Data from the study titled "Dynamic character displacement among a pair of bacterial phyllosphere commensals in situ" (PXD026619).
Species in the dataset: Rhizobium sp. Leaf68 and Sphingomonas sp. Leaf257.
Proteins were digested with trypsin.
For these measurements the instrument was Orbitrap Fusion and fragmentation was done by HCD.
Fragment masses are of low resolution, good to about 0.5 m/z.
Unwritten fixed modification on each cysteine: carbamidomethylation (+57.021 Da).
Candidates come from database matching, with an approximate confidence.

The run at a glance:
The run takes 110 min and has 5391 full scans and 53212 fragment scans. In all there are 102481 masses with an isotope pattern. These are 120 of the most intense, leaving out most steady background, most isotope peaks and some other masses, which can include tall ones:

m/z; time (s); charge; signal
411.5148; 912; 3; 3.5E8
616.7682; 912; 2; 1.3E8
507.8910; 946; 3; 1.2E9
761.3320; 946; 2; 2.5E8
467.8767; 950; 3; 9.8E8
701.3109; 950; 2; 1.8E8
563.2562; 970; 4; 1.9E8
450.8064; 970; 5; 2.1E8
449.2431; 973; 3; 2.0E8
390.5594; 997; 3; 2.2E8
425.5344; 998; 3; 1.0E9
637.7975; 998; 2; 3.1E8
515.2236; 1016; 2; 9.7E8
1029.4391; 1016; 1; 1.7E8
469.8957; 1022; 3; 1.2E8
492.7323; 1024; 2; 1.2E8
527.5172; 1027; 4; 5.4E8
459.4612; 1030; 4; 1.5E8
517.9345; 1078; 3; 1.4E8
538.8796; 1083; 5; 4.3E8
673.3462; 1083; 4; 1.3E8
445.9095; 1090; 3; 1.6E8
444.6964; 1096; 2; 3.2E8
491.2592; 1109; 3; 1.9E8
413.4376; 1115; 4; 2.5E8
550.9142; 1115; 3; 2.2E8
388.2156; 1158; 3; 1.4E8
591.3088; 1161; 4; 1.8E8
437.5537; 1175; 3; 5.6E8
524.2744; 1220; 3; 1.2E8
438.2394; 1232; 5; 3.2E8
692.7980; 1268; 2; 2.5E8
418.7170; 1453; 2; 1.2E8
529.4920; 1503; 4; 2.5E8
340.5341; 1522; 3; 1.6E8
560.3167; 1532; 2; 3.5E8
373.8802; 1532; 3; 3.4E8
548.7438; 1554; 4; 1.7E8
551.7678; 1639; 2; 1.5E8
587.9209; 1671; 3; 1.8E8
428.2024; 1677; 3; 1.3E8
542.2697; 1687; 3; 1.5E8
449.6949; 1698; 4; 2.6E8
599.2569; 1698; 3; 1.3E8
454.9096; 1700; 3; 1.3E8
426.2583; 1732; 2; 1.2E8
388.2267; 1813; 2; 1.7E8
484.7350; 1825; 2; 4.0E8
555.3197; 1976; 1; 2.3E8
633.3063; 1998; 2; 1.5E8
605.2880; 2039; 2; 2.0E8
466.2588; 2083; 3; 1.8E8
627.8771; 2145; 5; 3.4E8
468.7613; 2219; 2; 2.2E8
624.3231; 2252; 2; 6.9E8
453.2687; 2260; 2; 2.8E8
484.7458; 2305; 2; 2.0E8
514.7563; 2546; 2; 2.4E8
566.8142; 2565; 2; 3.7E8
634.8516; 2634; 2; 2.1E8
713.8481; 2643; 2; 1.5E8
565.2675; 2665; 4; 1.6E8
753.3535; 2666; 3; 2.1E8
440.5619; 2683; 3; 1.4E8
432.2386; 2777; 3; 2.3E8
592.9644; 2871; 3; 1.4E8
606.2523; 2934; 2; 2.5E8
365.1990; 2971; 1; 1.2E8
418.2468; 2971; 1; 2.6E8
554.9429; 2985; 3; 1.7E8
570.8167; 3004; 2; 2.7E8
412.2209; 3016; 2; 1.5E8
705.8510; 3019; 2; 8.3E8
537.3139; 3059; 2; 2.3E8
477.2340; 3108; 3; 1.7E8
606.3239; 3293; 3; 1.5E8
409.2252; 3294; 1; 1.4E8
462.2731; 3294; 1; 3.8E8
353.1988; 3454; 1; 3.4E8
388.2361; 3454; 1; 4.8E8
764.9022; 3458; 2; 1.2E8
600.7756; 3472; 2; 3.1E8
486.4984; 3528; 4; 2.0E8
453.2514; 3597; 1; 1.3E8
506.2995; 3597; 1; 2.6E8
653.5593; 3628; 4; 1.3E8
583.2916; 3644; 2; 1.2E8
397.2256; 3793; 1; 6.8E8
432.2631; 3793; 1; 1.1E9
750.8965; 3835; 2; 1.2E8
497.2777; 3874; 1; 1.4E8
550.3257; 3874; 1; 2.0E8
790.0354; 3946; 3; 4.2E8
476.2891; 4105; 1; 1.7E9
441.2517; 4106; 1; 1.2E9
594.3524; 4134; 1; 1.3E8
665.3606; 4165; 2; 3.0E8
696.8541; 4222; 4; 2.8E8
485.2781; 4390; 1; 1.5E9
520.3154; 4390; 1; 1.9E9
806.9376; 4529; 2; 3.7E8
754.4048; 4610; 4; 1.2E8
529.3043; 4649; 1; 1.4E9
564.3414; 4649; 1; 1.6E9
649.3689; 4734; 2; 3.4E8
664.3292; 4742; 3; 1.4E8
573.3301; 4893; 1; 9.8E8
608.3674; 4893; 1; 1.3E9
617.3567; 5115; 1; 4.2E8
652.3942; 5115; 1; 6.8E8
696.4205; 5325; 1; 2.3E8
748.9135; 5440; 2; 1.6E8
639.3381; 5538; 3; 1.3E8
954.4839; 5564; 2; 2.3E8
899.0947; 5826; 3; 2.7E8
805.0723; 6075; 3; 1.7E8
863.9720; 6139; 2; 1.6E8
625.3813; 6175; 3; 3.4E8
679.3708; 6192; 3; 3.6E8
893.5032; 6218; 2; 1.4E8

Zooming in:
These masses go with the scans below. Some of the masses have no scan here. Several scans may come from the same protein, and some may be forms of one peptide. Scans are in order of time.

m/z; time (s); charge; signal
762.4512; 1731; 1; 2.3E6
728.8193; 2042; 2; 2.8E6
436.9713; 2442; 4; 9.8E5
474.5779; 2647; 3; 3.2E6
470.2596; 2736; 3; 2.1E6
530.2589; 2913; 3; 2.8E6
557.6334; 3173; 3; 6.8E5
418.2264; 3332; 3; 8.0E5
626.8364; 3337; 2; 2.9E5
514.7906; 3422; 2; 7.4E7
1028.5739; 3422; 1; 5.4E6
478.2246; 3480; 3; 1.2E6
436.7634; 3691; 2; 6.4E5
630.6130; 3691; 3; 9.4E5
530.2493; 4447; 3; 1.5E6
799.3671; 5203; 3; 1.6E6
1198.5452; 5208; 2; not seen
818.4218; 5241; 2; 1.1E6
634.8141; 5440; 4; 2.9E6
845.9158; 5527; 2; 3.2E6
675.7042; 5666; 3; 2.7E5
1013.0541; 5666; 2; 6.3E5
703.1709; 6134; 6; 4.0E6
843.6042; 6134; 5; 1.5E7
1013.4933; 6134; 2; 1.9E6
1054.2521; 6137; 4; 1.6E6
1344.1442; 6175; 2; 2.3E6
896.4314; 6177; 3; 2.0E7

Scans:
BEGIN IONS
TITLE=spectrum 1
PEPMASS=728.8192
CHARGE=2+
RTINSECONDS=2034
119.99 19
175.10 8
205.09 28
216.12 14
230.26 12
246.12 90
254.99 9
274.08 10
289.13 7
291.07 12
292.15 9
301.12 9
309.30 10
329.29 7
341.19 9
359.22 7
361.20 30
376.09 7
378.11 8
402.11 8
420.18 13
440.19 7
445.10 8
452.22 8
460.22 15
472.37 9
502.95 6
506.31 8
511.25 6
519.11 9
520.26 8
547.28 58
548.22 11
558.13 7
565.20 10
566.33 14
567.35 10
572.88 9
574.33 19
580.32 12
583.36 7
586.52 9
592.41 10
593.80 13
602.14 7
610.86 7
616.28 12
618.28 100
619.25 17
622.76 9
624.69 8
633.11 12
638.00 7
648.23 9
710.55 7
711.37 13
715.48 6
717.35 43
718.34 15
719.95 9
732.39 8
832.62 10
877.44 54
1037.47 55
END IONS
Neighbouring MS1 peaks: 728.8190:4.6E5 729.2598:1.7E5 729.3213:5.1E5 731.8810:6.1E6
Fragment matches: y1 175.10 | y2 246.12 | y3 361.20 | y4 460.22 | y5 547.28 | y6 618.28 | y7 717.35 | y7^2 359.22 | y8 877.44 | y9 1037.47 | y10^2 583.36 | b2 205.09 | b3 292.15 | b4 420.18 | b5 580.32 | b3-18 274.08 | b4-18 402.11 | parent-18^2 719.95 | y5 iso1 548.22 | y6 iso1 619.25 | y7 iso1 718.34
First choice: FGSQCCVASVDAR, 99%
From: Imidazole glycerol phosphate synthase subunit HisF (hisF, A0A147JCQ1, Sphingomonas sanguinis)

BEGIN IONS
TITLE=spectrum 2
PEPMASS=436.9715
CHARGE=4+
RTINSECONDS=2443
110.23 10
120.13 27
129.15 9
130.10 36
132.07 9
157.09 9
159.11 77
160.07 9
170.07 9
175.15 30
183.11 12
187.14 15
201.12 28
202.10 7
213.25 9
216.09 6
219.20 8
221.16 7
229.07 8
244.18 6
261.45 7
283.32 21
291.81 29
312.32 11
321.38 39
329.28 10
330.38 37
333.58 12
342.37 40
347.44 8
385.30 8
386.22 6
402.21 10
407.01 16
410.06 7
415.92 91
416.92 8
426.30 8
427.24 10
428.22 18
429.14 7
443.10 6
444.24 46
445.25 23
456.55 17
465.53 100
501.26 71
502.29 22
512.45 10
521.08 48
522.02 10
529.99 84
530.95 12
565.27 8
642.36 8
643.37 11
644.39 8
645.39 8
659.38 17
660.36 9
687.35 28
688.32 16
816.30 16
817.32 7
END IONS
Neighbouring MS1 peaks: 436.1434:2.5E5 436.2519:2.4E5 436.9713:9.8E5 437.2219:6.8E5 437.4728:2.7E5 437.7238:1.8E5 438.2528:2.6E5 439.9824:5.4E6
Fragment matches: y1 175.15 | y4 445.25 | y5^2 291.81 | y6^2 342.37 | y7^2 415.92 | y8^2 465.53 | y9^2 529.99 | b3 329.28 | b4 444.24 | b5 501.26 | b6 687.35 | b7 816.30 | y1-18 157.09 | y5-17 565.27 | a1 129.15 | a6 659.38 | b4-17 or y4-18 427.24 | Imm-H 110.23 | Imm-F 120.13 | Imm-W 159.11 | b5 iso1 502.29 | b6 iso1 688.32 | b7 iso1 817.32
First choice: RTADGWEVFTHGGRR, 99%
From: Imidazole glycerol phosphate synthase subunit HisF (hisF, A0A147JCQ1, Sphingomonas sanguinis)

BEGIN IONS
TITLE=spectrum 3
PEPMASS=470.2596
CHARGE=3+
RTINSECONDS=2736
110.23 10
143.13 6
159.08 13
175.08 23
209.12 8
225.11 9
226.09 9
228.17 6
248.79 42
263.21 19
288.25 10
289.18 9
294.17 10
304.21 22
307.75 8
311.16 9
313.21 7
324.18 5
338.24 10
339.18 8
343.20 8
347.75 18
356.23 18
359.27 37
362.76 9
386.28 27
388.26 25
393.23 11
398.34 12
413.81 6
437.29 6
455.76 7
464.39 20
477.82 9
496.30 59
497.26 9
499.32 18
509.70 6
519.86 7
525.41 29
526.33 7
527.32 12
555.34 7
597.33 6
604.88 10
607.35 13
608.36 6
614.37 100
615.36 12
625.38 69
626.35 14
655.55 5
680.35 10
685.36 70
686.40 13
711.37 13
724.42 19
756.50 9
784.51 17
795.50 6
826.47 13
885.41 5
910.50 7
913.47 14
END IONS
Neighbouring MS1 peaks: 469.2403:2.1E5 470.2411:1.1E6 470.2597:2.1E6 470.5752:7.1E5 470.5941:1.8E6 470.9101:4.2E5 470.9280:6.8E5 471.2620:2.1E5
Fragment matches: y1 175.08 | y2 288.25 | y3 359.27 | y4 496.30 | y4^2 248.79 | y5 625.38 | y5^2 313.21 | y6 724.42 | y6^2 362.76 | y7 795.50 | y7^2 398.34 | y8 910.50 | y8^2 455.76 | b2 228.17 | b4 386.28 | b5 499.32 | b6 614.37 | b6^2 307.75 | b7 685.36 | b7^2 343.20 | b8 784.51 | b9 913.47 | y5-18 607.35 | b3-18 311.16 | b6-17 597.33 | parent-18^3 464.39 | Imm-H 110.23 | y4 iso1 497.26 | b6 iso1 615.36 | y5 iso1 626.35 | b7 iso1 686.40
First choice: RATGIDAVEHALR, 99%
From: Imidazole glycerol phosphate synthase subunit HisF (hisF, A0A147JCQ1, Sphingomonas sanguinis)

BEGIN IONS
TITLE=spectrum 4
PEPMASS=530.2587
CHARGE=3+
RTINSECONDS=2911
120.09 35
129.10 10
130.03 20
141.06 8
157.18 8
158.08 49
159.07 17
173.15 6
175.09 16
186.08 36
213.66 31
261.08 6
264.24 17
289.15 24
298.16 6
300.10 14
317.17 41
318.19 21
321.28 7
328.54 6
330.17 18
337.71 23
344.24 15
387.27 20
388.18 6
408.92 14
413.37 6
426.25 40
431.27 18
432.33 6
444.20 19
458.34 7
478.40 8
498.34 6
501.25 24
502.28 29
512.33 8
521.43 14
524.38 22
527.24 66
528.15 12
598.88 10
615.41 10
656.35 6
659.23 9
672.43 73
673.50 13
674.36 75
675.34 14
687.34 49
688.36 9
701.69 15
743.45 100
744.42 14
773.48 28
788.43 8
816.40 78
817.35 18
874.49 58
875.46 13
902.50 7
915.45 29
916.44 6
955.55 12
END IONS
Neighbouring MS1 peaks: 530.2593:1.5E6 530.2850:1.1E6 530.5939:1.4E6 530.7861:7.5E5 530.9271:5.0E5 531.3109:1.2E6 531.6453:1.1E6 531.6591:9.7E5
Relative to scan 2, this peptide measures about 156.10 Da lighter. The peaks in common include that scan's b4, b5, b6, b7 and y1. Shifted by that mass, divided by the ion's charge: that scan's y4 to 289.15 (y3 here), y5^2 to 213.66 (y4^2 here), y6^2 to 264.24 (y5^2 here), y7^2 to 337.71 (y6^2 here), y8^2 to 387.27 (y7^2 here).
Fragment matches: y1 175.09 | y3 289.15 | y4 426.25 | y4^2 213.66 | y5 527.24 | y5^2 264.24 | y6 674.36 | y6^2 337.71 | y7 773.48 | y7^2 387.27 | y8 902.50 | y13^3 478.40 | b4 444.20 | b5 501.25 | b6 687.34 | b6^2 344.24 | b7 816.40 | b7^2 408.92 | b8 915.45 | b8^2 458.34 | y1-17 158.08 | y6-18 656.35 | a1 129.10 | a7 788.43 | parent-18^3 524.38 | Imm-F 120.09 | Imm-W 159.07 | y5 iso1 528.15 | y6 iso1 675.34 | b6 iso1 688.36 | b7 iso1 817.35 | b8 iso1 916.44
First choice: RTADGWEVFTHGGR, 99%
From: Imidazole glycerol phosphate synthase subunit HisF (hisF, A0A147JCQ1, Sphingomonas sanguinis)

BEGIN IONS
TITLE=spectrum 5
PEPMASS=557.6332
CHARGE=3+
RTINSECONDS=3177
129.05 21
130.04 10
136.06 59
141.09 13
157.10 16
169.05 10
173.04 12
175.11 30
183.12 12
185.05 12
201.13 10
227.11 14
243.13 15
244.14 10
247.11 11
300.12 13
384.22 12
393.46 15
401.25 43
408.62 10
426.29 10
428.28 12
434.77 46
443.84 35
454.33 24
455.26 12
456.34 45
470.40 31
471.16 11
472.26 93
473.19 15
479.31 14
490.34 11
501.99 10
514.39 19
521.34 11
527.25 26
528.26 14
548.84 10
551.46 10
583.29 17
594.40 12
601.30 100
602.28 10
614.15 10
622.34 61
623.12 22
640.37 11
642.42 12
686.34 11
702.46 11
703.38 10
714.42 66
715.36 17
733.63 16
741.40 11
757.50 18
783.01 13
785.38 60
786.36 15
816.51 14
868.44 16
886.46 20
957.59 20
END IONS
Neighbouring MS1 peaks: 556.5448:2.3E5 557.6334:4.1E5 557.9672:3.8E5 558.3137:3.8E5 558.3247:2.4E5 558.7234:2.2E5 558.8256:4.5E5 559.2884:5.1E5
Fragment matches: y1 175.11 | y3 401.25 | y3^2 201.13 | y4 472.26 | y5 601.30 | y6 714.42 | b6 622.34 | b9 957.59 | b9^2 479.31 | y1-18 157.10 | y5-18 583.29 | b2-17 227.11 | b9-18^2 470.40 | a4 426.29 | a6 594.40 | b7^2 or y7^2 393.46 | b8-18^2 or y8-18^2 434.77 | y8^2 or b8^2 443.84 | b4 or y4-18 454.33 | y7 or b7 785.38 | b8-18 or y8-18 868.44 | y8 or b8 886.46 | Imm-Y 136.06 | y4 iso1 473.19 | y5 iso1 602.28 | y6 iso1 715.36
First choice: SRPLPAYTALEAPER, 99%
From: BCCT family transporter (N4G62_08470, A0ABU5LQ52, Sphingomonas sanguinis)

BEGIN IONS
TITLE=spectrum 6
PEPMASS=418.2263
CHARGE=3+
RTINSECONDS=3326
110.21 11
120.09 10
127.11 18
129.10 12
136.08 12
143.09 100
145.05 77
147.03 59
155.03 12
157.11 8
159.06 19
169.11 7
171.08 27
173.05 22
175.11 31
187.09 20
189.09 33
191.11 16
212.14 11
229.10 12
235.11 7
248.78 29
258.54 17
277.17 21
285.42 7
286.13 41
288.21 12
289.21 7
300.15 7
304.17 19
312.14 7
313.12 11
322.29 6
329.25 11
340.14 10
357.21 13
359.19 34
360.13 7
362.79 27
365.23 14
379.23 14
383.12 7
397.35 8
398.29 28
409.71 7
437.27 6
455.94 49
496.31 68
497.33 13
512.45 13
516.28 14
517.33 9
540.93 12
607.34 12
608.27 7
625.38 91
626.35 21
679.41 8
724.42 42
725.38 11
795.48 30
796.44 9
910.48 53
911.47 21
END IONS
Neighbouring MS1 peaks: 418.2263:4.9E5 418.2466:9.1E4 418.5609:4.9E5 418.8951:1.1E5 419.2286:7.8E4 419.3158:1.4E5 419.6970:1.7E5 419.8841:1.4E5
Against scan 3, this peptide measures about 156.10 Da lighter. Recurring here: that scan's y4^2, y5, y6, y6^2, y7, y7^2, y8 and y8^2.
Fragment matches: y1 175.11 | y2 288.21 | y3 359.19 | y4 496.31 | y4^2 248.78 | y5 625.38 | y6 724.42 | y6^2 362.79 | y7 795.48 | y7^2 398.29 | y8 910.48 | y8^2 455.94 | y9^2 512.45 | y10^2 540.93 | b2 173.05 | b8^2 379.23 | y1-18 157.11 | y5-18 607.34 | b2-18 155.03 | b3-18 212.14 | a2 145.05 | Imm-H 110.21 | y3 iso1 360.13 | y4 iso1 497.33 | y5 iso1 626.35 | y6 iso1 725.38 | y7 iso1 796.44 | y8 iso1 911.47
First choice: ATGIDAVEHALR, 99%
From: Imidazole glycerol phosphate synthase subunit HisF (hisF, A0A147JCQ1, Sphingomonas sanguinis)

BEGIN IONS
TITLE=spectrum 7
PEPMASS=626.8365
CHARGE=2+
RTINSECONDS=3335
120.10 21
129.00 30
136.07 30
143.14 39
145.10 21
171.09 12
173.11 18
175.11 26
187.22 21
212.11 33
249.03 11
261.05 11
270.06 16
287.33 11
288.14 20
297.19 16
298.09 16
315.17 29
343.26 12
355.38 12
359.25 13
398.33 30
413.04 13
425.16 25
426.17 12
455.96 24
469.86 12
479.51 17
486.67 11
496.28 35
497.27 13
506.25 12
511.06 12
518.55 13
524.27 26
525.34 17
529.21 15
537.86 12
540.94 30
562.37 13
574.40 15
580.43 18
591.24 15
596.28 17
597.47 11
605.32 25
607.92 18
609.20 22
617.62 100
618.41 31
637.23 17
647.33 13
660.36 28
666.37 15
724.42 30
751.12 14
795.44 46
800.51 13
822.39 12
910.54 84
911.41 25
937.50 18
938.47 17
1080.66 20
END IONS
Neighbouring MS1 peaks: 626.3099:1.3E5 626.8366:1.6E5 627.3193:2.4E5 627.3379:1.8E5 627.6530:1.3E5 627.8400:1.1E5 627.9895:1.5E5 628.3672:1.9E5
Same neutral mass as scan 6, at another charge and at about the same time. Recurring here: scan 6's y3, y4, y6, y7, y7^2, y8, y8^2 and y10^2.
Fragment matches: y1 175.11 | y2 288.14 | y3 359.25 | y4 496.28 | y6 724.42 | y7 795.44 | y7^2 398.33 | y8 910.54 | y8^2 455.96 | y10 1080.66 | y10^2 540.94 | b2 173.11 | b4 343.26 | b6 529.21 | b3-18 212.11 | a2 145.10 | a4 315.17 | a10 937.50 | parent-18^2 617.62 | y4 iso1 497.27 | y8 iso1 911.41
First choice: ATGIDAVEHALR, 99%
From: Imidazole glycerol phosphate synthase subunit HisF (hisF, A0A147JCQ1, Sphingomonas sanguinis)

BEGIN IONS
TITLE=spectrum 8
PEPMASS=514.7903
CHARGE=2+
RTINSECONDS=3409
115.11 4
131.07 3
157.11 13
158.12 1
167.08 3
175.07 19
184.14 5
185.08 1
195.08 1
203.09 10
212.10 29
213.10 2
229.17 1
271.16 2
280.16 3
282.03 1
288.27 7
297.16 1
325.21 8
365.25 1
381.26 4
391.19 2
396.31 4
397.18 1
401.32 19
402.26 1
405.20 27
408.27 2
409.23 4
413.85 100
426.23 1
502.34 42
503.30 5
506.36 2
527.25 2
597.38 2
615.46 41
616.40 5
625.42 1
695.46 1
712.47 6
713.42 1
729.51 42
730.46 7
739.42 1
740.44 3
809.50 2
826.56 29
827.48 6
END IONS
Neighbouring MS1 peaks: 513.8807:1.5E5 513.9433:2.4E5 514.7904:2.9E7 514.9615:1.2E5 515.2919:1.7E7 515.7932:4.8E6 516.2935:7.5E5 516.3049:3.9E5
Fragment matches: y2 288.27 | y3 401.32 | y4 502.34 | y5 615.46 | y6 729.51 | y7 826.56 | y7^2 413.85 | b2 203.09 | b5 527.25 | y1-18 157.11 | y6-17 712.47 | y7-17 809.50 | b4-18 396.31 | a2 or y1 175.07 | y3 iso1 402.26 | y4 iso1 503.30 | y5 iso1 616.40 | y6 iso1 730.46 | y7 iso1 827.48
First choice: SDPNLTLLR, 99%
From: Pyridoxamine 5'-phosphate oxidase family protein (N4G62_15160, A0ABU5LTW1, Sphingomonas sanguinis)

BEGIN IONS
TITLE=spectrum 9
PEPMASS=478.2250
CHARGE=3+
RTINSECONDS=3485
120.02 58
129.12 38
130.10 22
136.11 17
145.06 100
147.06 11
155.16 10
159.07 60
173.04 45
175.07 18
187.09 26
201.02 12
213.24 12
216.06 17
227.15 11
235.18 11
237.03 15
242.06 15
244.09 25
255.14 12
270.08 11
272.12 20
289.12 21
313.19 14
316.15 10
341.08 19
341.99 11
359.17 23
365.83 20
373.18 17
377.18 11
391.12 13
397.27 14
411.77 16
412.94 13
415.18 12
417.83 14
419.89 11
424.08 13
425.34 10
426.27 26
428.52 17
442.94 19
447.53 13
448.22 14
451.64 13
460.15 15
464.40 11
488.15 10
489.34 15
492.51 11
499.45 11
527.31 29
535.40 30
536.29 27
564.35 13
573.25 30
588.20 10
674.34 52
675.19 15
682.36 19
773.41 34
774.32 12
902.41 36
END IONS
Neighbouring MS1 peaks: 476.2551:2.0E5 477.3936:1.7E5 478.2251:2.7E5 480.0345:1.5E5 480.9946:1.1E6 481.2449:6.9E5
Against scan 4, this peptide measures about 156.10 Da lighter. Recurring here: scan 4's y1, y3, y4, y5, y6, y7 and y8.
Fragment matches: y1 175.07 | y3 289.12 | y4 426.27 | y5 527.31 | y6 674.34 | y7 773.41 | y8 902.41 | y8^2 451.64 | b2 173.04 | y3-17 272.12 | b3-18 270.08 | a2 145.06 | y10^2 or b10^2 573.25 | Imm-F 120.02 | Imm-W 159.07 | y6 iso1 675.19 | y7 iso1 774.32
First choice: TADGWEVFTHGGR, 99%
From: Imidazole glycerol phosphate synthase subunit HisF (hisF, A0A147JCQ1, Sphingomonas sanguinis)

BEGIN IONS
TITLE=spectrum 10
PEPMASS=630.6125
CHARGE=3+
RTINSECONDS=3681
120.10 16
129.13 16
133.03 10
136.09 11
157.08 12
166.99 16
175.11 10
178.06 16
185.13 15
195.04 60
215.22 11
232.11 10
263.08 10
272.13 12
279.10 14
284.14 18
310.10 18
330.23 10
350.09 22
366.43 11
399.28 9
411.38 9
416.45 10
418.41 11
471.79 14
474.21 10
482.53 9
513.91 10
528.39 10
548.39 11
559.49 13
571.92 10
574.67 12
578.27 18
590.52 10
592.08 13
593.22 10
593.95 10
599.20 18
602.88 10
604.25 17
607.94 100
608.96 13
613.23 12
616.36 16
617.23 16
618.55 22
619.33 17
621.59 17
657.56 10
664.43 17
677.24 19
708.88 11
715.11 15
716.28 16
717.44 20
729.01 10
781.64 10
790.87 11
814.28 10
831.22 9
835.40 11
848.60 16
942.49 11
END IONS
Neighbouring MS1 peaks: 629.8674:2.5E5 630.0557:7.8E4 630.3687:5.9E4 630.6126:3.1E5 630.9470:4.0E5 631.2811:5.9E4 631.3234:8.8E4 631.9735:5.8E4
Fragment matches: y5 578.27 | y6 677.24 | y7 814.28 | y9 942.49 | y9^2 471.79 | y10^2 528.39 | y13^2 717.44 | y14^2 790.87 | y15^2 848.60 | b2 195.04 | b3 310.10 | b5 604.25 | b7 835.40 | y4-17 474.21 | Imm-F 120.10
First choice: GHDFFACLAGHVSKDND, 99%
From: Pyridoxamine 5'-phosphate oxidase family protein (N4G62_15160, A0ABU5LTW1, Sphingomonas sanguinis)

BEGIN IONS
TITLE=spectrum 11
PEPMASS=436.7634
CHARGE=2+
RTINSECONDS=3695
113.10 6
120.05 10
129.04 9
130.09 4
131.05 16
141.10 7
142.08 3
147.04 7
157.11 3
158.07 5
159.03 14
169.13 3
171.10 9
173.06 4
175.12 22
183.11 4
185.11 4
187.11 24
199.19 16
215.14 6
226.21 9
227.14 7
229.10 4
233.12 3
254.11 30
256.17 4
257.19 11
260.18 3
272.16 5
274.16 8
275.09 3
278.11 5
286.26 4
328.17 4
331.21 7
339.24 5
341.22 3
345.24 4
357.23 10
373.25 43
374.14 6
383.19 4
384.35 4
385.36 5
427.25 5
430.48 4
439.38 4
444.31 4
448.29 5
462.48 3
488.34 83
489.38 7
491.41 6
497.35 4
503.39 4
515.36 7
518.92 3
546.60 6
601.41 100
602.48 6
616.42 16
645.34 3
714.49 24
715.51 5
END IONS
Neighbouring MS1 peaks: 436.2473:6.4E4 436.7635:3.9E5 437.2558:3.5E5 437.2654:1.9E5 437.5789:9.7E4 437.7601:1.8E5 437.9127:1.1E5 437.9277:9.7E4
Fragment matches: y1 175.12 | y2 274.16 | y3 373.25 | y4 488.34 | y5 601.41 | y6 714.49 | b2 159.03 | b3 272.16 | b4 385.36 | y1-18 157.11 | y1-17 158.07 | y2-18 256.17 | y2-17 257.19 | b2-18 141.10 | b3-18 254.11 | a2 131.05 | a4 357.23 | y3 iso1 374.14 | y4 iso1 489.38 | y5 iso1 602.48 | y6 iso1 715.51
First choice: GTILDVVR, 99%
From: Imidazole glycerol phosphate synthase subunit HisF (hisF, A0A147JCQ1, Sphingomonas sanguinis)

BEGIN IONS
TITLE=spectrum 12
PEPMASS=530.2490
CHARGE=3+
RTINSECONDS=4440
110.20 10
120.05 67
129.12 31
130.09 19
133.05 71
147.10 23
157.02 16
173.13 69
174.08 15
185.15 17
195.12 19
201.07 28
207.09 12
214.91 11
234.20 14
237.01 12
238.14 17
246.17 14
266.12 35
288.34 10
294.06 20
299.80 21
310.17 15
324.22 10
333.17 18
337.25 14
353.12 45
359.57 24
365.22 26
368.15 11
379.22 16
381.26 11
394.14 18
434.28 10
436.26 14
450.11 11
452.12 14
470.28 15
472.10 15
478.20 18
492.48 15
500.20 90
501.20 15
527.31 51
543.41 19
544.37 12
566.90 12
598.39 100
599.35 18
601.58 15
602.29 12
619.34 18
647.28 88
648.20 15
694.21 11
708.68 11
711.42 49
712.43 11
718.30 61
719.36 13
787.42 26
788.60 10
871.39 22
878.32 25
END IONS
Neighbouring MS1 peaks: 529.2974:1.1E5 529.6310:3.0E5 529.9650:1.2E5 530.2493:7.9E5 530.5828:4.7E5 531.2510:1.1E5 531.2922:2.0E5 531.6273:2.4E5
Fragment matches: y1 147.10 | y2 234.20 | y3 333.17 | y4 470.28 | y5 527.31 | y6 598.39 | y6^2 299.80 | y7 711.42 | y8 871.39 | y8^2 436.26 | b2 238.14 | b3 353.12 | b4 500.20 | b5 647.28 | b5^2 324.22 | b6 718.30 | b7 878.32 | y1-18 129.12 | Imm-H 110.20 | Imm-F 120.05 | b4 iso1 501.20 | y6 iso1 599.35 | b5 iso1 648.20 | y7 iso1 712.43 | b6 iso1 719.36
First choice: [+43.0058]-GHDFFACLAGHVSK, 85%
From: Pyridoxamine 5'-phosphate oxidase family protein (N4G62_15160, A0ABU5LTW1, Sphingomonas sanguinis)

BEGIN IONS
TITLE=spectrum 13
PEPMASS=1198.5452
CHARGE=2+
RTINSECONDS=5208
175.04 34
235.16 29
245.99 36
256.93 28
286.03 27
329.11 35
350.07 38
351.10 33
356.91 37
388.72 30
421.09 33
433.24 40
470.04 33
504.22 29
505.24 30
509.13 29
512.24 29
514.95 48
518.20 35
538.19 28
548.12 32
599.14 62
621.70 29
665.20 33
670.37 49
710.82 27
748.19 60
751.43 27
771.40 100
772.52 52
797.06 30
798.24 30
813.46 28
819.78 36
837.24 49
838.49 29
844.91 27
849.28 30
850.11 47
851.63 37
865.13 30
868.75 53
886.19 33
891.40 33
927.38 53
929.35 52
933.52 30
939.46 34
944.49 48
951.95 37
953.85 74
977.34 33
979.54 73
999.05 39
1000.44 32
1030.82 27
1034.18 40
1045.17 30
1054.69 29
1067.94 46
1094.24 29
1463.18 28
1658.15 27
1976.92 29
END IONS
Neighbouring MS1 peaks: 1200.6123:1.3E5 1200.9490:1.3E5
Fragment matches: y1 175.04 | y2 245.99 | y4 512.24 | y5 599.14 | y6 670.37 | y7 771.40 | y12^2 710.82 | b2 235.16 | b3 350.07 | b4 421.09 | b10 977.34 | y7 iso1 772.52
First choice: AYDAAGADELCFLDITASHEAR, 99%
From: Imidazole glycerol phosphate synthase subunit HisF (hisF, A0A147JCQ1, Sphingomonas sanguinis)

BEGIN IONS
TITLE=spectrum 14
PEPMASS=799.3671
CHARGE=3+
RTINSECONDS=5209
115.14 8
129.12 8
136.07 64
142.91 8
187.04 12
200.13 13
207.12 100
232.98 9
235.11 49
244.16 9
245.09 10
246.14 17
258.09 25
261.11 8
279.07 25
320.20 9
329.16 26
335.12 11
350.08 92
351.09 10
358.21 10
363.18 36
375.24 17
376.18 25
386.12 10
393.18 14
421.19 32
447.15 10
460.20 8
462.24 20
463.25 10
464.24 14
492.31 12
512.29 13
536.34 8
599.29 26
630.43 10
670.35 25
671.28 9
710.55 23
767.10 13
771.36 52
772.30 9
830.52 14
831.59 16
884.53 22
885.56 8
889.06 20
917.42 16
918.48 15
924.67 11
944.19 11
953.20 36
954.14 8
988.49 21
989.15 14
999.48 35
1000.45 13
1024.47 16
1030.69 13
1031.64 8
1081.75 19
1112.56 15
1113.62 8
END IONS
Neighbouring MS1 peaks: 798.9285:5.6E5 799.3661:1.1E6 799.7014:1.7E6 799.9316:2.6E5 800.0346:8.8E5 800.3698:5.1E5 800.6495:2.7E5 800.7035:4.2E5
Same neutral mass as scan 13, in a different charge state and at about the same time. Recurring here: that scan's b3, b4, y2, y4, y5, y6, y7 and y12^2.
Fragment matches: y2 246.14 | y3 375.24 | y4 512.29 | y5 599.29 | y6 670.35 | y7 771.36 | y8 884.53 | y9 999.48 | y10 1112.56 | y11^2 630.43 | y12^2 710.55 | y13^2 767.10 | y14^2 831.59 | y15^2 889.06 | y16^2 924.67 | y17^2 953.20 | y18^2 988.49 | y19^2 1024.47 | y20^2 1081.75 | b2 235.11 | b3 350.08 | b4 421.19 | b5 492.31 | y3-17 358.21 | a2 207.12 | a4 393.18 | a5 464.24 | Imm-Y 136.07 | b3 iso1 351.09 | y6 iso1 671.28 | y7 iso1 772.30 | y8 iso1 885.56 | y9 iso1 1000.45 | y10 iso1 1113.62
First choice: AYDAAGADELCFLDITASHEAR, 99%
From: Imidazole glycerol phosphate synthase subunit HisF (hisF, A0A147JCQ1, Sphingomonas sanguinis)

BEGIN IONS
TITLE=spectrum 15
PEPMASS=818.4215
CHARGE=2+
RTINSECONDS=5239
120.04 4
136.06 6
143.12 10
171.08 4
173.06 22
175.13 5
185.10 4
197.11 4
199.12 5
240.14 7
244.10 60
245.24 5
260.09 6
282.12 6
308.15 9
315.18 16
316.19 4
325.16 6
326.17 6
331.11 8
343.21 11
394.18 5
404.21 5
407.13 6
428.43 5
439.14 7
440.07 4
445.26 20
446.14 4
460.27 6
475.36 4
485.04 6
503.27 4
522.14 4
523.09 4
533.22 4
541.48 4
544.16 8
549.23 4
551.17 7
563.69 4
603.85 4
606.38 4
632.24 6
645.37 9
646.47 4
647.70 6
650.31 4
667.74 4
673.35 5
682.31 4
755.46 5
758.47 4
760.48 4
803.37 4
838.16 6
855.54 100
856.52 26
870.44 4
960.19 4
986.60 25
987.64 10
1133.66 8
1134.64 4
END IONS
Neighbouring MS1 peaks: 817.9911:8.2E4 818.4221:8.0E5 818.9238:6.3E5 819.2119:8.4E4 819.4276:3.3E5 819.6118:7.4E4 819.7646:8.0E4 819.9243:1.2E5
Fragment matches: y1 175.13 | y3 331.11 | y5 445.26 | y7 645.37 | y8 758.47 | y9 855.54 | y10 986.60 | y11 1133.66 | b2 173.06 | b3 244.10 | b4 343.21 | b5 503.27 | b6 650.31 | b4-18 325.16 | b6-18 632.24 | a4 315.18 | Imm-F 120.04 | y5 iso1 446.14 | y7 iso1 646.47 | y9 iso1 856.52 | y10 iso1 987.64 | y11 iso1 1134.64
First choice: TAAVCFMPLTVGGGVR, 99%
From: Imidazole glycerol phosphate synthase subunit HisF (hisF, A0A147JCQ1, Sphingomonas sanguinis)

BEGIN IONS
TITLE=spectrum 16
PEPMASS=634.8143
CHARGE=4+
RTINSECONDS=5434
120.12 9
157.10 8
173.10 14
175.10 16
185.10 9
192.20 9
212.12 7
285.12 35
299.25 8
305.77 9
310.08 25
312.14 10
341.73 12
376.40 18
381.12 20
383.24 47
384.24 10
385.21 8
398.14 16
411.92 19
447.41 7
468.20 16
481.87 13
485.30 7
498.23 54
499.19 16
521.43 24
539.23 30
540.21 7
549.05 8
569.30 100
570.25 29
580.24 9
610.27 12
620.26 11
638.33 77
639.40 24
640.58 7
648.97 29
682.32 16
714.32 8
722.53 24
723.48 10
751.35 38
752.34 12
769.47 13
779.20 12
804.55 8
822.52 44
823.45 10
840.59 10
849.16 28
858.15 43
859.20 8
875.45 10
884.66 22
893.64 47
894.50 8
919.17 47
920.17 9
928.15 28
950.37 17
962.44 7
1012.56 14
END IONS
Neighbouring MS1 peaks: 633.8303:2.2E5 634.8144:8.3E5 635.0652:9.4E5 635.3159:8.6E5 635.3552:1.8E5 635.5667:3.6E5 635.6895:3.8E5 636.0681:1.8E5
Fragment matches: y1 175.10 | y2 312.14 | y3 383.24 | y3^2 192.20 | y4 498.23 | y5 569.30 | y5^2 285.12 | y6 682.32 | y6^2 341.73 | y7 769.47 | y10 1012.56 | y12^2 648.97 | y13^2 722.53 | y14^2 779.20 | y16^2 858.15 | y17^2 893.64 | b2 173.10 | b3 310.08 | b4 381.12 | b5 468.20 | b6 539.23 | b7 638.33 | b8 751.35 | b8^2 376.40 | b9^2 411.92 | b10^2 447.41 | b19^2 928.15 | b7-18 620.26 | b11-18 962.44 | b19-18^2 919.17 | a7 610.27 | y15^2 or b9 822.52 | b17^2 or y16-18^2 849.16 | b10-18 or b18-18^2 875.45 | b18^2 or y17-18^2 884.66 | Imm-F 120.12 | y3 iso1 384.24 | y4 iso1 499.19 | b6 iso1 540.21 | y5 iso1 570.25 | b7 iso1 639.40
First choice: DGHASAVLAASIFHFGDASIADAHR, 99%
From: Imidazole glycerol phosphate synthase subunit HisF (hisF, A0A147JCQ1, Sphingomonas sanguinis)

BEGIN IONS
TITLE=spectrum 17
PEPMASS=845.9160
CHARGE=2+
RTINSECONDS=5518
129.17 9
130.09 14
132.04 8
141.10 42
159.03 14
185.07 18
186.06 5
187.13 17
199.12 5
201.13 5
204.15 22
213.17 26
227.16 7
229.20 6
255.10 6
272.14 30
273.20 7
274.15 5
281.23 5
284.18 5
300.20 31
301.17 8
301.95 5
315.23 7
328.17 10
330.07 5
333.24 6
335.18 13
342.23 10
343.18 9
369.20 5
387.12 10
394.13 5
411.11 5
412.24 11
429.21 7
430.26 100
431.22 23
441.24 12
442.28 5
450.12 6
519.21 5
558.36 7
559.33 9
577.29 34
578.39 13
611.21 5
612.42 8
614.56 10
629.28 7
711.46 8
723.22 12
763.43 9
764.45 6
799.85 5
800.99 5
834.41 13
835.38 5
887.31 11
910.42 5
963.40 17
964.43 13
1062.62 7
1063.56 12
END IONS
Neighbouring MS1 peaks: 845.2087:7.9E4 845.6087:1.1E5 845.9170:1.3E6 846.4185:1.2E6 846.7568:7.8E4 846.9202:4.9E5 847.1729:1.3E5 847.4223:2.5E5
Fragment matches: y2 204.15 | y3 333.24 | y4 430.26 | y5 577.29 | y6 763.43 | y7 834.41 | y8 963.40 | y9 1062.62 | b2 300.20 | b3 387.12 | b5 629.28 | y1-18 129.17 | y1-17 130.09 | y2-17 187.13 | y3-18 315.23 | y4-18 412.24 | y5-18 559.33 | b3-18 369.20 | b5-18 611.21 | b5-17 612.42 | b6-17 711.46 | b8-18 910.42 | a2 272.14 | Imm-W 159.03 | y4 iso1 431.22 | y5 iso1 578.39 | y7 iso1 835.38 | y8 iso1 964.43
First choice: LWSNQVEAWFPQ[+0.9840]GK, 99%
From: Pyridoxamine 5'-phosphate oxidase family protein (N4G62_15160, A0ABU5LTW1, Sphingomonas sanguinis)

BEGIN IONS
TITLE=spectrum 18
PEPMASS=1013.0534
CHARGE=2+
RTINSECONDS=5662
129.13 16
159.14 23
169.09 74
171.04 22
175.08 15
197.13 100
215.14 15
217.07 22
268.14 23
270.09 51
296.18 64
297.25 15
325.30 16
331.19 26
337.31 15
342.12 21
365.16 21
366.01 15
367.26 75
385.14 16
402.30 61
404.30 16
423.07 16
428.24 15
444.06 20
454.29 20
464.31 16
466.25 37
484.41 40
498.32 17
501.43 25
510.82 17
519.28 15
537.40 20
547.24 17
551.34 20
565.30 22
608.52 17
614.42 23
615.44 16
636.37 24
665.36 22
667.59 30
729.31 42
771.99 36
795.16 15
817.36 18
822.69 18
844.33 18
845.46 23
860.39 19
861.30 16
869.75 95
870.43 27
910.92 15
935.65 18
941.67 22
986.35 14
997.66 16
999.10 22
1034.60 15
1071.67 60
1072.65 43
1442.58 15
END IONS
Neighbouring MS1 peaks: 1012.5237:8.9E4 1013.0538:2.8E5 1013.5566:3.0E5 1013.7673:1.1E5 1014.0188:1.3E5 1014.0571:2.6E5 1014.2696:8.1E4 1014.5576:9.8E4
Fragment matches: y1 175.08 | y3 331.19 | y4 402.30 | y5 501.43 | y6 614.42 | y7 729.31 | y8 844.33 | y11 1071.67 | y16 1442.58 | y19^2 869.75 | b4 385.14 | b5 484.41 | y10-17 997.66 | b2-18 171.04 | b3-18 270.09 | b4-18 367.26 | b5-18 466.25 | b6-18 565.30 | b7-18 636.37 | y11 iso1 1072.65
First choice: TSVPVVASGGVGGLDDLVAGVR, 99%
From: Imidazole glycerol phosphate synthase subunit HisF (hisF, A0A147JCQ1, Sphingomonas sanguinis)

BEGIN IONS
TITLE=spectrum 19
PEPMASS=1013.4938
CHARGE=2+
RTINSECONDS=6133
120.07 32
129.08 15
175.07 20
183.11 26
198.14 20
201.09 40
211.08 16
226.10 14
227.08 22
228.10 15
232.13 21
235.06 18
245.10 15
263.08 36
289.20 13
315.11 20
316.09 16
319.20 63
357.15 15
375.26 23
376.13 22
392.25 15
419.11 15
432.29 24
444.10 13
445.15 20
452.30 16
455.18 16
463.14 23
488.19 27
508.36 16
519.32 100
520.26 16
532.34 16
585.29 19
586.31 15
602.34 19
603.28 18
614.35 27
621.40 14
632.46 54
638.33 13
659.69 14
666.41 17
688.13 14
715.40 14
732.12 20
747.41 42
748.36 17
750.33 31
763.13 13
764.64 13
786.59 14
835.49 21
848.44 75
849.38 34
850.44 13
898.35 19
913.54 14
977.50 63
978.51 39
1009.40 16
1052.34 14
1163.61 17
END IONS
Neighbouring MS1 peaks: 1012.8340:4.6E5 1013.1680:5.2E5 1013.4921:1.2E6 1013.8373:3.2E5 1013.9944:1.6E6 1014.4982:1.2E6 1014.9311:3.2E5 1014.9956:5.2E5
Fragment matches: y1 175.07 | y2 232.13 | y3 319.20 | y4 432.29 | y5 519.32 | y6 632.46 | y7 747.41 | y8 848.44 | y9 977.50 | y10 1163.61 | b2 263.08 | b4 463.14 | b6 621.40 | b7 750.33 | y6-18 614.35 | b2-18 245.10 | b4-18 445.15 | a2 235.06 | a8 835.49 | y5 iso1 520.26 | y7 iso1 748.36 | y8 iso1 849.38 | y9 iso1 978.51
First choice: FDISSAELWETDISLSGR, 99%
From: Pyridoxamine 5'-phosphate oxidase family protein (N4G62_15160, A0ABU5LTW1, Sphingomonas sanguinis)

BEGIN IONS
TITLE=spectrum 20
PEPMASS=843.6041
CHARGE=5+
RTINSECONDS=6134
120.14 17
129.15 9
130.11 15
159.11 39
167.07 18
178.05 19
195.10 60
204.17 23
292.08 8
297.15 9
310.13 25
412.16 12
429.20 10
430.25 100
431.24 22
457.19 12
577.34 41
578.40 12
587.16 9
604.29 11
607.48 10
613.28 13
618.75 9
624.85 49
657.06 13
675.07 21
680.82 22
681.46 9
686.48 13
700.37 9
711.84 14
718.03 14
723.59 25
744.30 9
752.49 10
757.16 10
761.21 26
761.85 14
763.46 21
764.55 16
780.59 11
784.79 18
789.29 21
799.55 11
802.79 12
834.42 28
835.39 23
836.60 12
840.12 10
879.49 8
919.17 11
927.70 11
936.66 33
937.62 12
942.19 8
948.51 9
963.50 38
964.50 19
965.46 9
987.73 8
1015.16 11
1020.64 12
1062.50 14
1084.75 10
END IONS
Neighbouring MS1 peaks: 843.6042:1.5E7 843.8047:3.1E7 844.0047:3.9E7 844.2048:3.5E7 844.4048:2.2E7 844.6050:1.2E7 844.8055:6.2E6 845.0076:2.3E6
Relative to scan 17, this peptide measures about 2523.17 Da heavier. The peaks in common include scan 17's y2, y4, y5, y6, y7, y8 and y9.
Fragment matches: y2 204.17 | y4 430.25 | y5 577.34 | y6 763.46 | y7 834.42 | y8 963.50 | y9 1062.50 | b2 195.10 | b3 310.13 | b4 457.19 | b5 604.29 | b8 948.51 | b11^2 607.48 | b13^2 700.37 | b17^2 936.66 | b19^2 1020.64 | y1-18 129.15 | y1-17 130.11 | b3-18 292.08 | a4 429.20 | a2 or y3^2 167.07 | b12^2 or b18^3 657.06 | b20^2 or b29^3 1084.75 | parent-18^5 840.12 | Imm-F 120.14 | Imm-W 159.11 | y4 iso1 431.24 | y5 iso1 578.40 | y8 iso1 964.50
First choice: GHDFFACLAGHVSKDNDPAQIDKLWSNQVEAWFPQ[+0.9840]GK, 98%
From: Pyridoxamine 5'-phosphate oxidase family protein (N4G62_15160, A0ABU5LTW1, Sphingomonas sanguinis)

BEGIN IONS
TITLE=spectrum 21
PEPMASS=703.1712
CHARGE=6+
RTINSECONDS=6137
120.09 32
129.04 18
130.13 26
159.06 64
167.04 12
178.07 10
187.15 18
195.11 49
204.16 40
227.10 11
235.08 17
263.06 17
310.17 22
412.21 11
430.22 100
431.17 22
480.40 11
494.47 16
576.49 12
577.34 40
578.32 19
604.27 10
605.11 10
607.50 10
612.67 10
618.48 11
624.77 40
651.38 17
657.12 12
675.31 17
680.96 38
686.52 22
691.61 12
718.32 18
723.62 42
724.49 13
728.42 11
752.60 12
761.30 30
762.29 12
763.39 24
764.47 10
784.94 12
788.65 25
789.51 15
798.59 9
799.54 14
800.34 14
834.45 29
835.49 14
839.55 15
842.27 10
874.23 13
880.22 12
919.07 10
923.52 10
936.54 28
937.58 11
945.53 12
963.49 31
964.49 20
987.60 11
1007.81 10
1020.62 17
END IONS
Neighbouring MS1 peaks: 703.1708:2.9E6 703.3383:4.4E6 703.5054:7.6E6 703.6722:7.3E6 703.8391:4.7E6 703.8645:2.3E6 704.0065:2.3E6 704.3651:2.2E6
Same neutral mass as scan 20, at another charge and at about the same time. Shared peaks include scan 20's b17^2, b19^2, y2, y4, y5, y6, y7 and y8.
Fragment matches: y2 204.16 | y4 430.22 | y5 577.34 | y6 763.39 | y7 834.45 | y8 963.49 | b2 195.11 | b3 310.17 | b5 604.27 | b6 675.31 | b11^2 607.50 | b17^2 936.54 | b19^2 1020.62 | b19^3 680.96 | b20^3 723.62 | b21^3 761.30 | y1-17 130.13 | y2-17 187.15 | y4-18 412.21 | a2 or y3^2 167.04 | b12^2 or b18^3 657.12 | Imm-F 120.09 | Imm-W 159.06 | y4 iso1 431.17 | y5 iso1 578.32 | y7 iso1 835.49 | y8 iso1 964.49
First choice: GHDFFACLAGHVSKDNDPAQIDKLWSNQVEAWFPQ[+0.9840]GK, 98%
From: Pyridoxamine 5'-phosphate oxidase family protein (N4G62_15160, A0ABU5LTW1, Sphingomonas sanguinis)

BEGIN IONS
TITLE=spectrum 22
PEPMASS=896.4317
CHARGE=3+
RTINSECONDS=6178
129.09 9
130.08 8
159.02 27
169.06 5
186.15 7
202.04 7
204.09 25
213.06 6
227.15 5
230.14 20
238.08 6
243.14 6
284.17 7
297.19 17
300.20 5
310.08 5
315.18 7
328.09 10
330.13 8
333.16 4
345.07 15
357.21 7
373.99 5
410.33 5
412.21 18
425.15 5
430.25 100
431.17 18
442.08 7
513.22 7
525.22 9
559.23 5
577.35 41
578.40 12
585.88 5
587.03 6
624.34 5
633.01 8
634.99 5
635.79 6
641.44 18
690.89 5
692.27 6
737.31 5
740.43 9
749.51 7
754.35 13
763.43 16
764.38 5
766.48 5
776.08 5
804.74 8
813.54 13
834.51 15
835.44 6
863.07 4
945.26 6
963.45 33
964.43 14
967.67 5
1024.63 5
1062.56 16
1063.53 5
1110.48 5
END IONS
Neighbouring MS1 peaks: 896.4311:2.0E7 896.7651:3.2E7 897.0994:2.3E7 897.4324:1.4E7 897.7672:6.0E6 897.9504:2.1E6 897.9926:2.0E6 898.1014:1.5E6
Relative to scan 17, this peptide measures about 996.46 Da heavier. Shared peaks include that scan's y2, y3, y4, y5, y6, y7, y8 and y9.
Fragment matches: y2 204.09 | y3 333.16 | y4 430.25 | y5 577.35 | y6 763.43 | y7 834.51 | y8 963.45 | y9 1062.56 | y16^2 967.67 | b2 230.14 | b3 345.07 | b4 442.08 | b5 513.22 | b7 754.35 | b10 1110.48 | b12^2 692.27 | b14^2 813.54 | b15^2 863.07 | y1-18 129.09 | y2-18 186.15 | y3-18 315.18 | y4-18 412.21 | b2-17 213.06 | b3-17 328.09 | b4-17 425.15 | b6-17 624.34 | b7-17 737.31 | b13-18^2 740.43 | a2 202.04 | Imm-W 159.02 | y4 iso1 431.17 | y5 iso1 578.40 | y6 iso1 764.38 | y7 iso1 835.44 | y8 iso1 964.43 | y9 iso1 1063.53
First choice: DNDPAQIDKLWSNQVEAWFPQ[+0.9840]GK, 99%
From: Pyridoxamine 5'-phosphate oxidase family protein (N4G62_15160, A0ABU5LTW1, Sphingomonas sanguinis)

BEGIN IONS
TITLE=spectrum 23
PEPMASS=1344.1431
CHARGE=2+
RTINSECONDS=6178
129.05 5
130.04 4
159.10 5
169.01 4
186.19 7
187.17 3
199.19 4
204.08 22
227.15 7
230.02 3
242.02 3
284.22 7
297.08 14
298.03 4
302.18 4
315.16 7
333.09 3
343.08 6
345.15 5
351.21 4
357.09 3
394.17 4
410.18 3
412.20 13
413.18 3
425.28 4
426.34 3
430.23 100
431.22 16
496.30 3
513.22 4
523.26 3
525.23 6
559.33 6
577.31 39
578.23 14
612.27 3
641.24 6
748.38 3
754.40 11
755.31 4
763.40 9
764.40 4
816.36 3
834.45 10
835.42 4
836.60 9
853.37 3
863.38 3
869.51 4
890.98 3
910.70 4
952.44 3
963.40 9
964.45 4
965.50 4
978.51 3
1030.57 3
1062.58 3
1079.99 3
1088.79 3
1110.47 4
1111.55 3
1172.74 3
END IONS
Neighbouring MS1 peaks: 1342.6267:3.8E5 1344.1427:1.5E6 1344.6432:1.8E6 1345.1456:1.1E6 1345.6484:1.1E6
The same neutral mass as scan 22, in a different charge state and at about the same time. Shared peaks include scan 22's y2, y3, y4, y5, y6, y7, y8 and y9.
Fragment matches: y2 204.08 | y3 333.09 | y4 430.23 | y5 577.31 | y6 763.40 | y7 834.45 | y8 963.40 | y9 1062.58 | b2 230.02 | b3 345.15 | b5 513.22 | b6 641.24 | b7 754.40 | b8 869.51 | b10 1110.47 | y1-18 129.05 | y2-18 186.19 | y3-18 315.16 | y4-18 412.20 | y5-18 559.33 | y7-18 816.36 | b4-17 425.28 | b5-17 496.30 | Imm-W 159.10 | y4 iso1 431.22 | y5 iso1 578.23 | b7 iso1 755.31 | y6 iso1 764.40 | y7 iso1 835.42 | y8 iso1 964.45 | b10 iso1 1111.55
First choice: DNDPAQIDKLWSNQVEAWFPQ[+0.9840]GK, 95%
From: Pyridoxamine 5'-phosphate oxidase family protein (N4G62_15160, A0ABU5LTW1, Sphingomonas sanguinis)

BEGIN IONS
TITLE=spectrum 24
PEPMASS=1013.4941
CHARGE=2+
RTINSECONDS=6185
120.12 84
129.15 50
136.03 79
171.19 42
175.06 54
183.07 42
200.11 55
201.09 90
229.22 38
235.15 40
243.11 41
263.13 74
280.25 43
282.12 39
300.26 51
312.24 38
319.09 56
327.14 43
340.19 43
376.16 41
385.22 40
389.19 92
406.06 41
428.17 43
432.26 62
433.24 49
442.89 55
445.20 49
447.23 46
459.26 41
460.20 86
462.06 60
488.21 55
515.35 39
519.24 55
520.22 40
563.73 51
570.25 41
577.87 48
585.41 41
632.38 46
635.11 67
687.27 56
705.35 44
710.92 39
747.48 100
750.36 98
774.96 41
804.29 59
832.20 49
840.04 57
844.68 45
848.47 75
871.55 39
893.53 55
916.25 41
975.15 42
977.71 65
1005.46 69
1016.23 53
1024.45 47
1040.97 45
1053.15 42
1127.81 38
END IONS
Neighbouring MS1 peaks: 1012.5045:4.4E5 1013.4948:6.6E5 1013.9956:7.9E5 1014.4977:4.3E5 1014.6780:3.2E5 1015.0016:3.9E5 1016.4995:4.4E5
The same precursor as scan 19. The peaks in common include that scan's y1, y3, y4, y5, y6, y7, y8 and y9.
Fragment matches: y1 175.06 | y3 319.09 | y4 432.26 | y5 519.24 | y6 632.38 | y7 747.48 | y8 848.47 | y9 977.71 | b2 263.13 | b3 376.16 | b7 750.36 | b4-18 445.20 | a2 235.15
First choice: FDISSAELWETDISLSGR, 99%
From: Pyridoxamine 5'-phosphate oxidase family protein (N4G62_15160, A0ABU5LTW1, Sphingomonas sanguinis)

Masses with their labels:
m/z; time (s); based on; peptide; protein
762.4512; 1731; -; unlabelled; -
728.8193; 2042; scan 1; FGSQCCVASVDAR; hisF
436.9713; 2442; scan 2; RTADGWEVFTHGGRR; hisF
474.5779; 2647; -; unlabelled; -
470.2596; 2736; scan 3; RATGIDAVEHALR; hisF
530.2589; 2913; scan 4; RTADGWEVFTHGGR; hisF
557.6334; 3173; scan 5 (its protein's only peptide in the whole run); SRPLPAYTALEAPER; BCCT family transporter (A0ABU5LQ52) (rests on one peptide)
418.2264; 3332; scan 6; ATGIDAVEHALR; hisF
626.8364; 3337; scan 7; ATGIDAVEHALR; hisF
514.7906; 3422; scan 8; SDPNLTLLR; Pyridoxamine 5'-phosphate oxidase family protein (A0ABU5LTW1)
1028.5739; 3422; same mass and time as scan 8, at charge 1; SDPNLTLLR; Pyridoxamine 5'-phosphate oxidase family protein (A0ABU5LTW1)
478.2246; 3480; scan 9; TADGWEVFTHGGR; hisF
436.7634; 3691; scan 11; GTILDVVR; hisF
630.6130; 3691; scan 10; GHDFFACLAGHVSKDND; Pyridoxamine 5'-phosphate oxidase family protein (A0ABU5LTW1)
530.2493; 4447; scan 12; [+43.0058]-GHDFFACLAGHVSK; Pyridoxamine 5'-phosphate oxidase family protein (A0ABU5LTW1)
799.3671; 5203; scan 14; AYDAAGADELCFLDITASHEAR; hisF
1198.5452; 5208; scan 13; AYDAAGADELCFLDITASHEAR; hisF
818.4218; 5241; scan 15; TAAVCFMPLTVGGGVR; hisF
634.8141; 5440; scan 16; DGHASAVLAASIFHFGDASIADAHR; hisF
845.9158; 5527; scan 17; LWSNQVEAWFPQ[+0.9840]GK; Pyridoxamine 5'-phosphate oxidase family protein (A0ABU5LTW1)
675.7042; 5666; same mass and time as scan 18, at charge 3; TSVPVVASGGVGGLDDLVAGVR; hisF
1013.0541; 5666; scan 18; TSVPVVASGGVGGLDDLVAGVR; hisF
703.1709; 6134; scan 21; GHDFFACLAGHVSKDNDPAQIDKLWSNQVEAWFPQ[+0.9840]GK; Pyridoxamine 5'-phosphate oxidase family protein (A0ABU5LTW1)
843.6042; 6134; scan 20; GHDFFACLAGHVSKDNDPAQIDKLWSNQVEAWFPQ[+0.9840]GK; Pyridoxamine 5'-phosphate oxidase family protein (A0ABU5LTW1)
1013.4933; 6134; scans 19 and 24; FDISSAELWETDISLSGR; Pyridoxamine 5'-phosphate oxidase family protein (A0ABU5LTW1)
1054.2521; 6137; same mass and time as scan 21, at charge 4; GHDFFACLAGHVSKDNDPAQIDKLWSNQVEAWFPQ[+0.9840]GK; Pyridoxamine 5'-phosphate oxidase family protein (A0ABU5LTW1)
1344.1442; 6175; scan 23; DNDPAQIDKLWSNQVEAWFPQ[+0.9840]GK; Pyridoxamine 5'-phosphate oxidase family protein (A0ABU5LTW1)
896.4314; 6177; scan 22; DNDPAQIDKLWSNQVEAWFPQ[+0.9840]GK; Pyridoxamine 5'-phosphate oxidase family protein (A0ABU5LTW1)

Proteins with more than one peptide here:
- Scans 1, 2, 3, 4, 6, 7, 9, 11, 13, 14, 15, 16 and 18: 11 peptides of Imidazole glycerol phosphate synthase subunit HisF (hisF, A0A147JCQ1, Sphingomonas sanguinis). These scans cover residues 39-68, 70-85, 121-160 and 195-241 of its 253 residues.
- Scans 8, 10, 12, 17, 19, 20, 21, 22, 23 and 24: 7 peptides of Pyridoxamine 5'-phosphate oxidase family protein (N4G62_15160, A0ABU5LTW1, Sphingomonas sanguinis). These scans cover residues 72-135 of its 159 residues.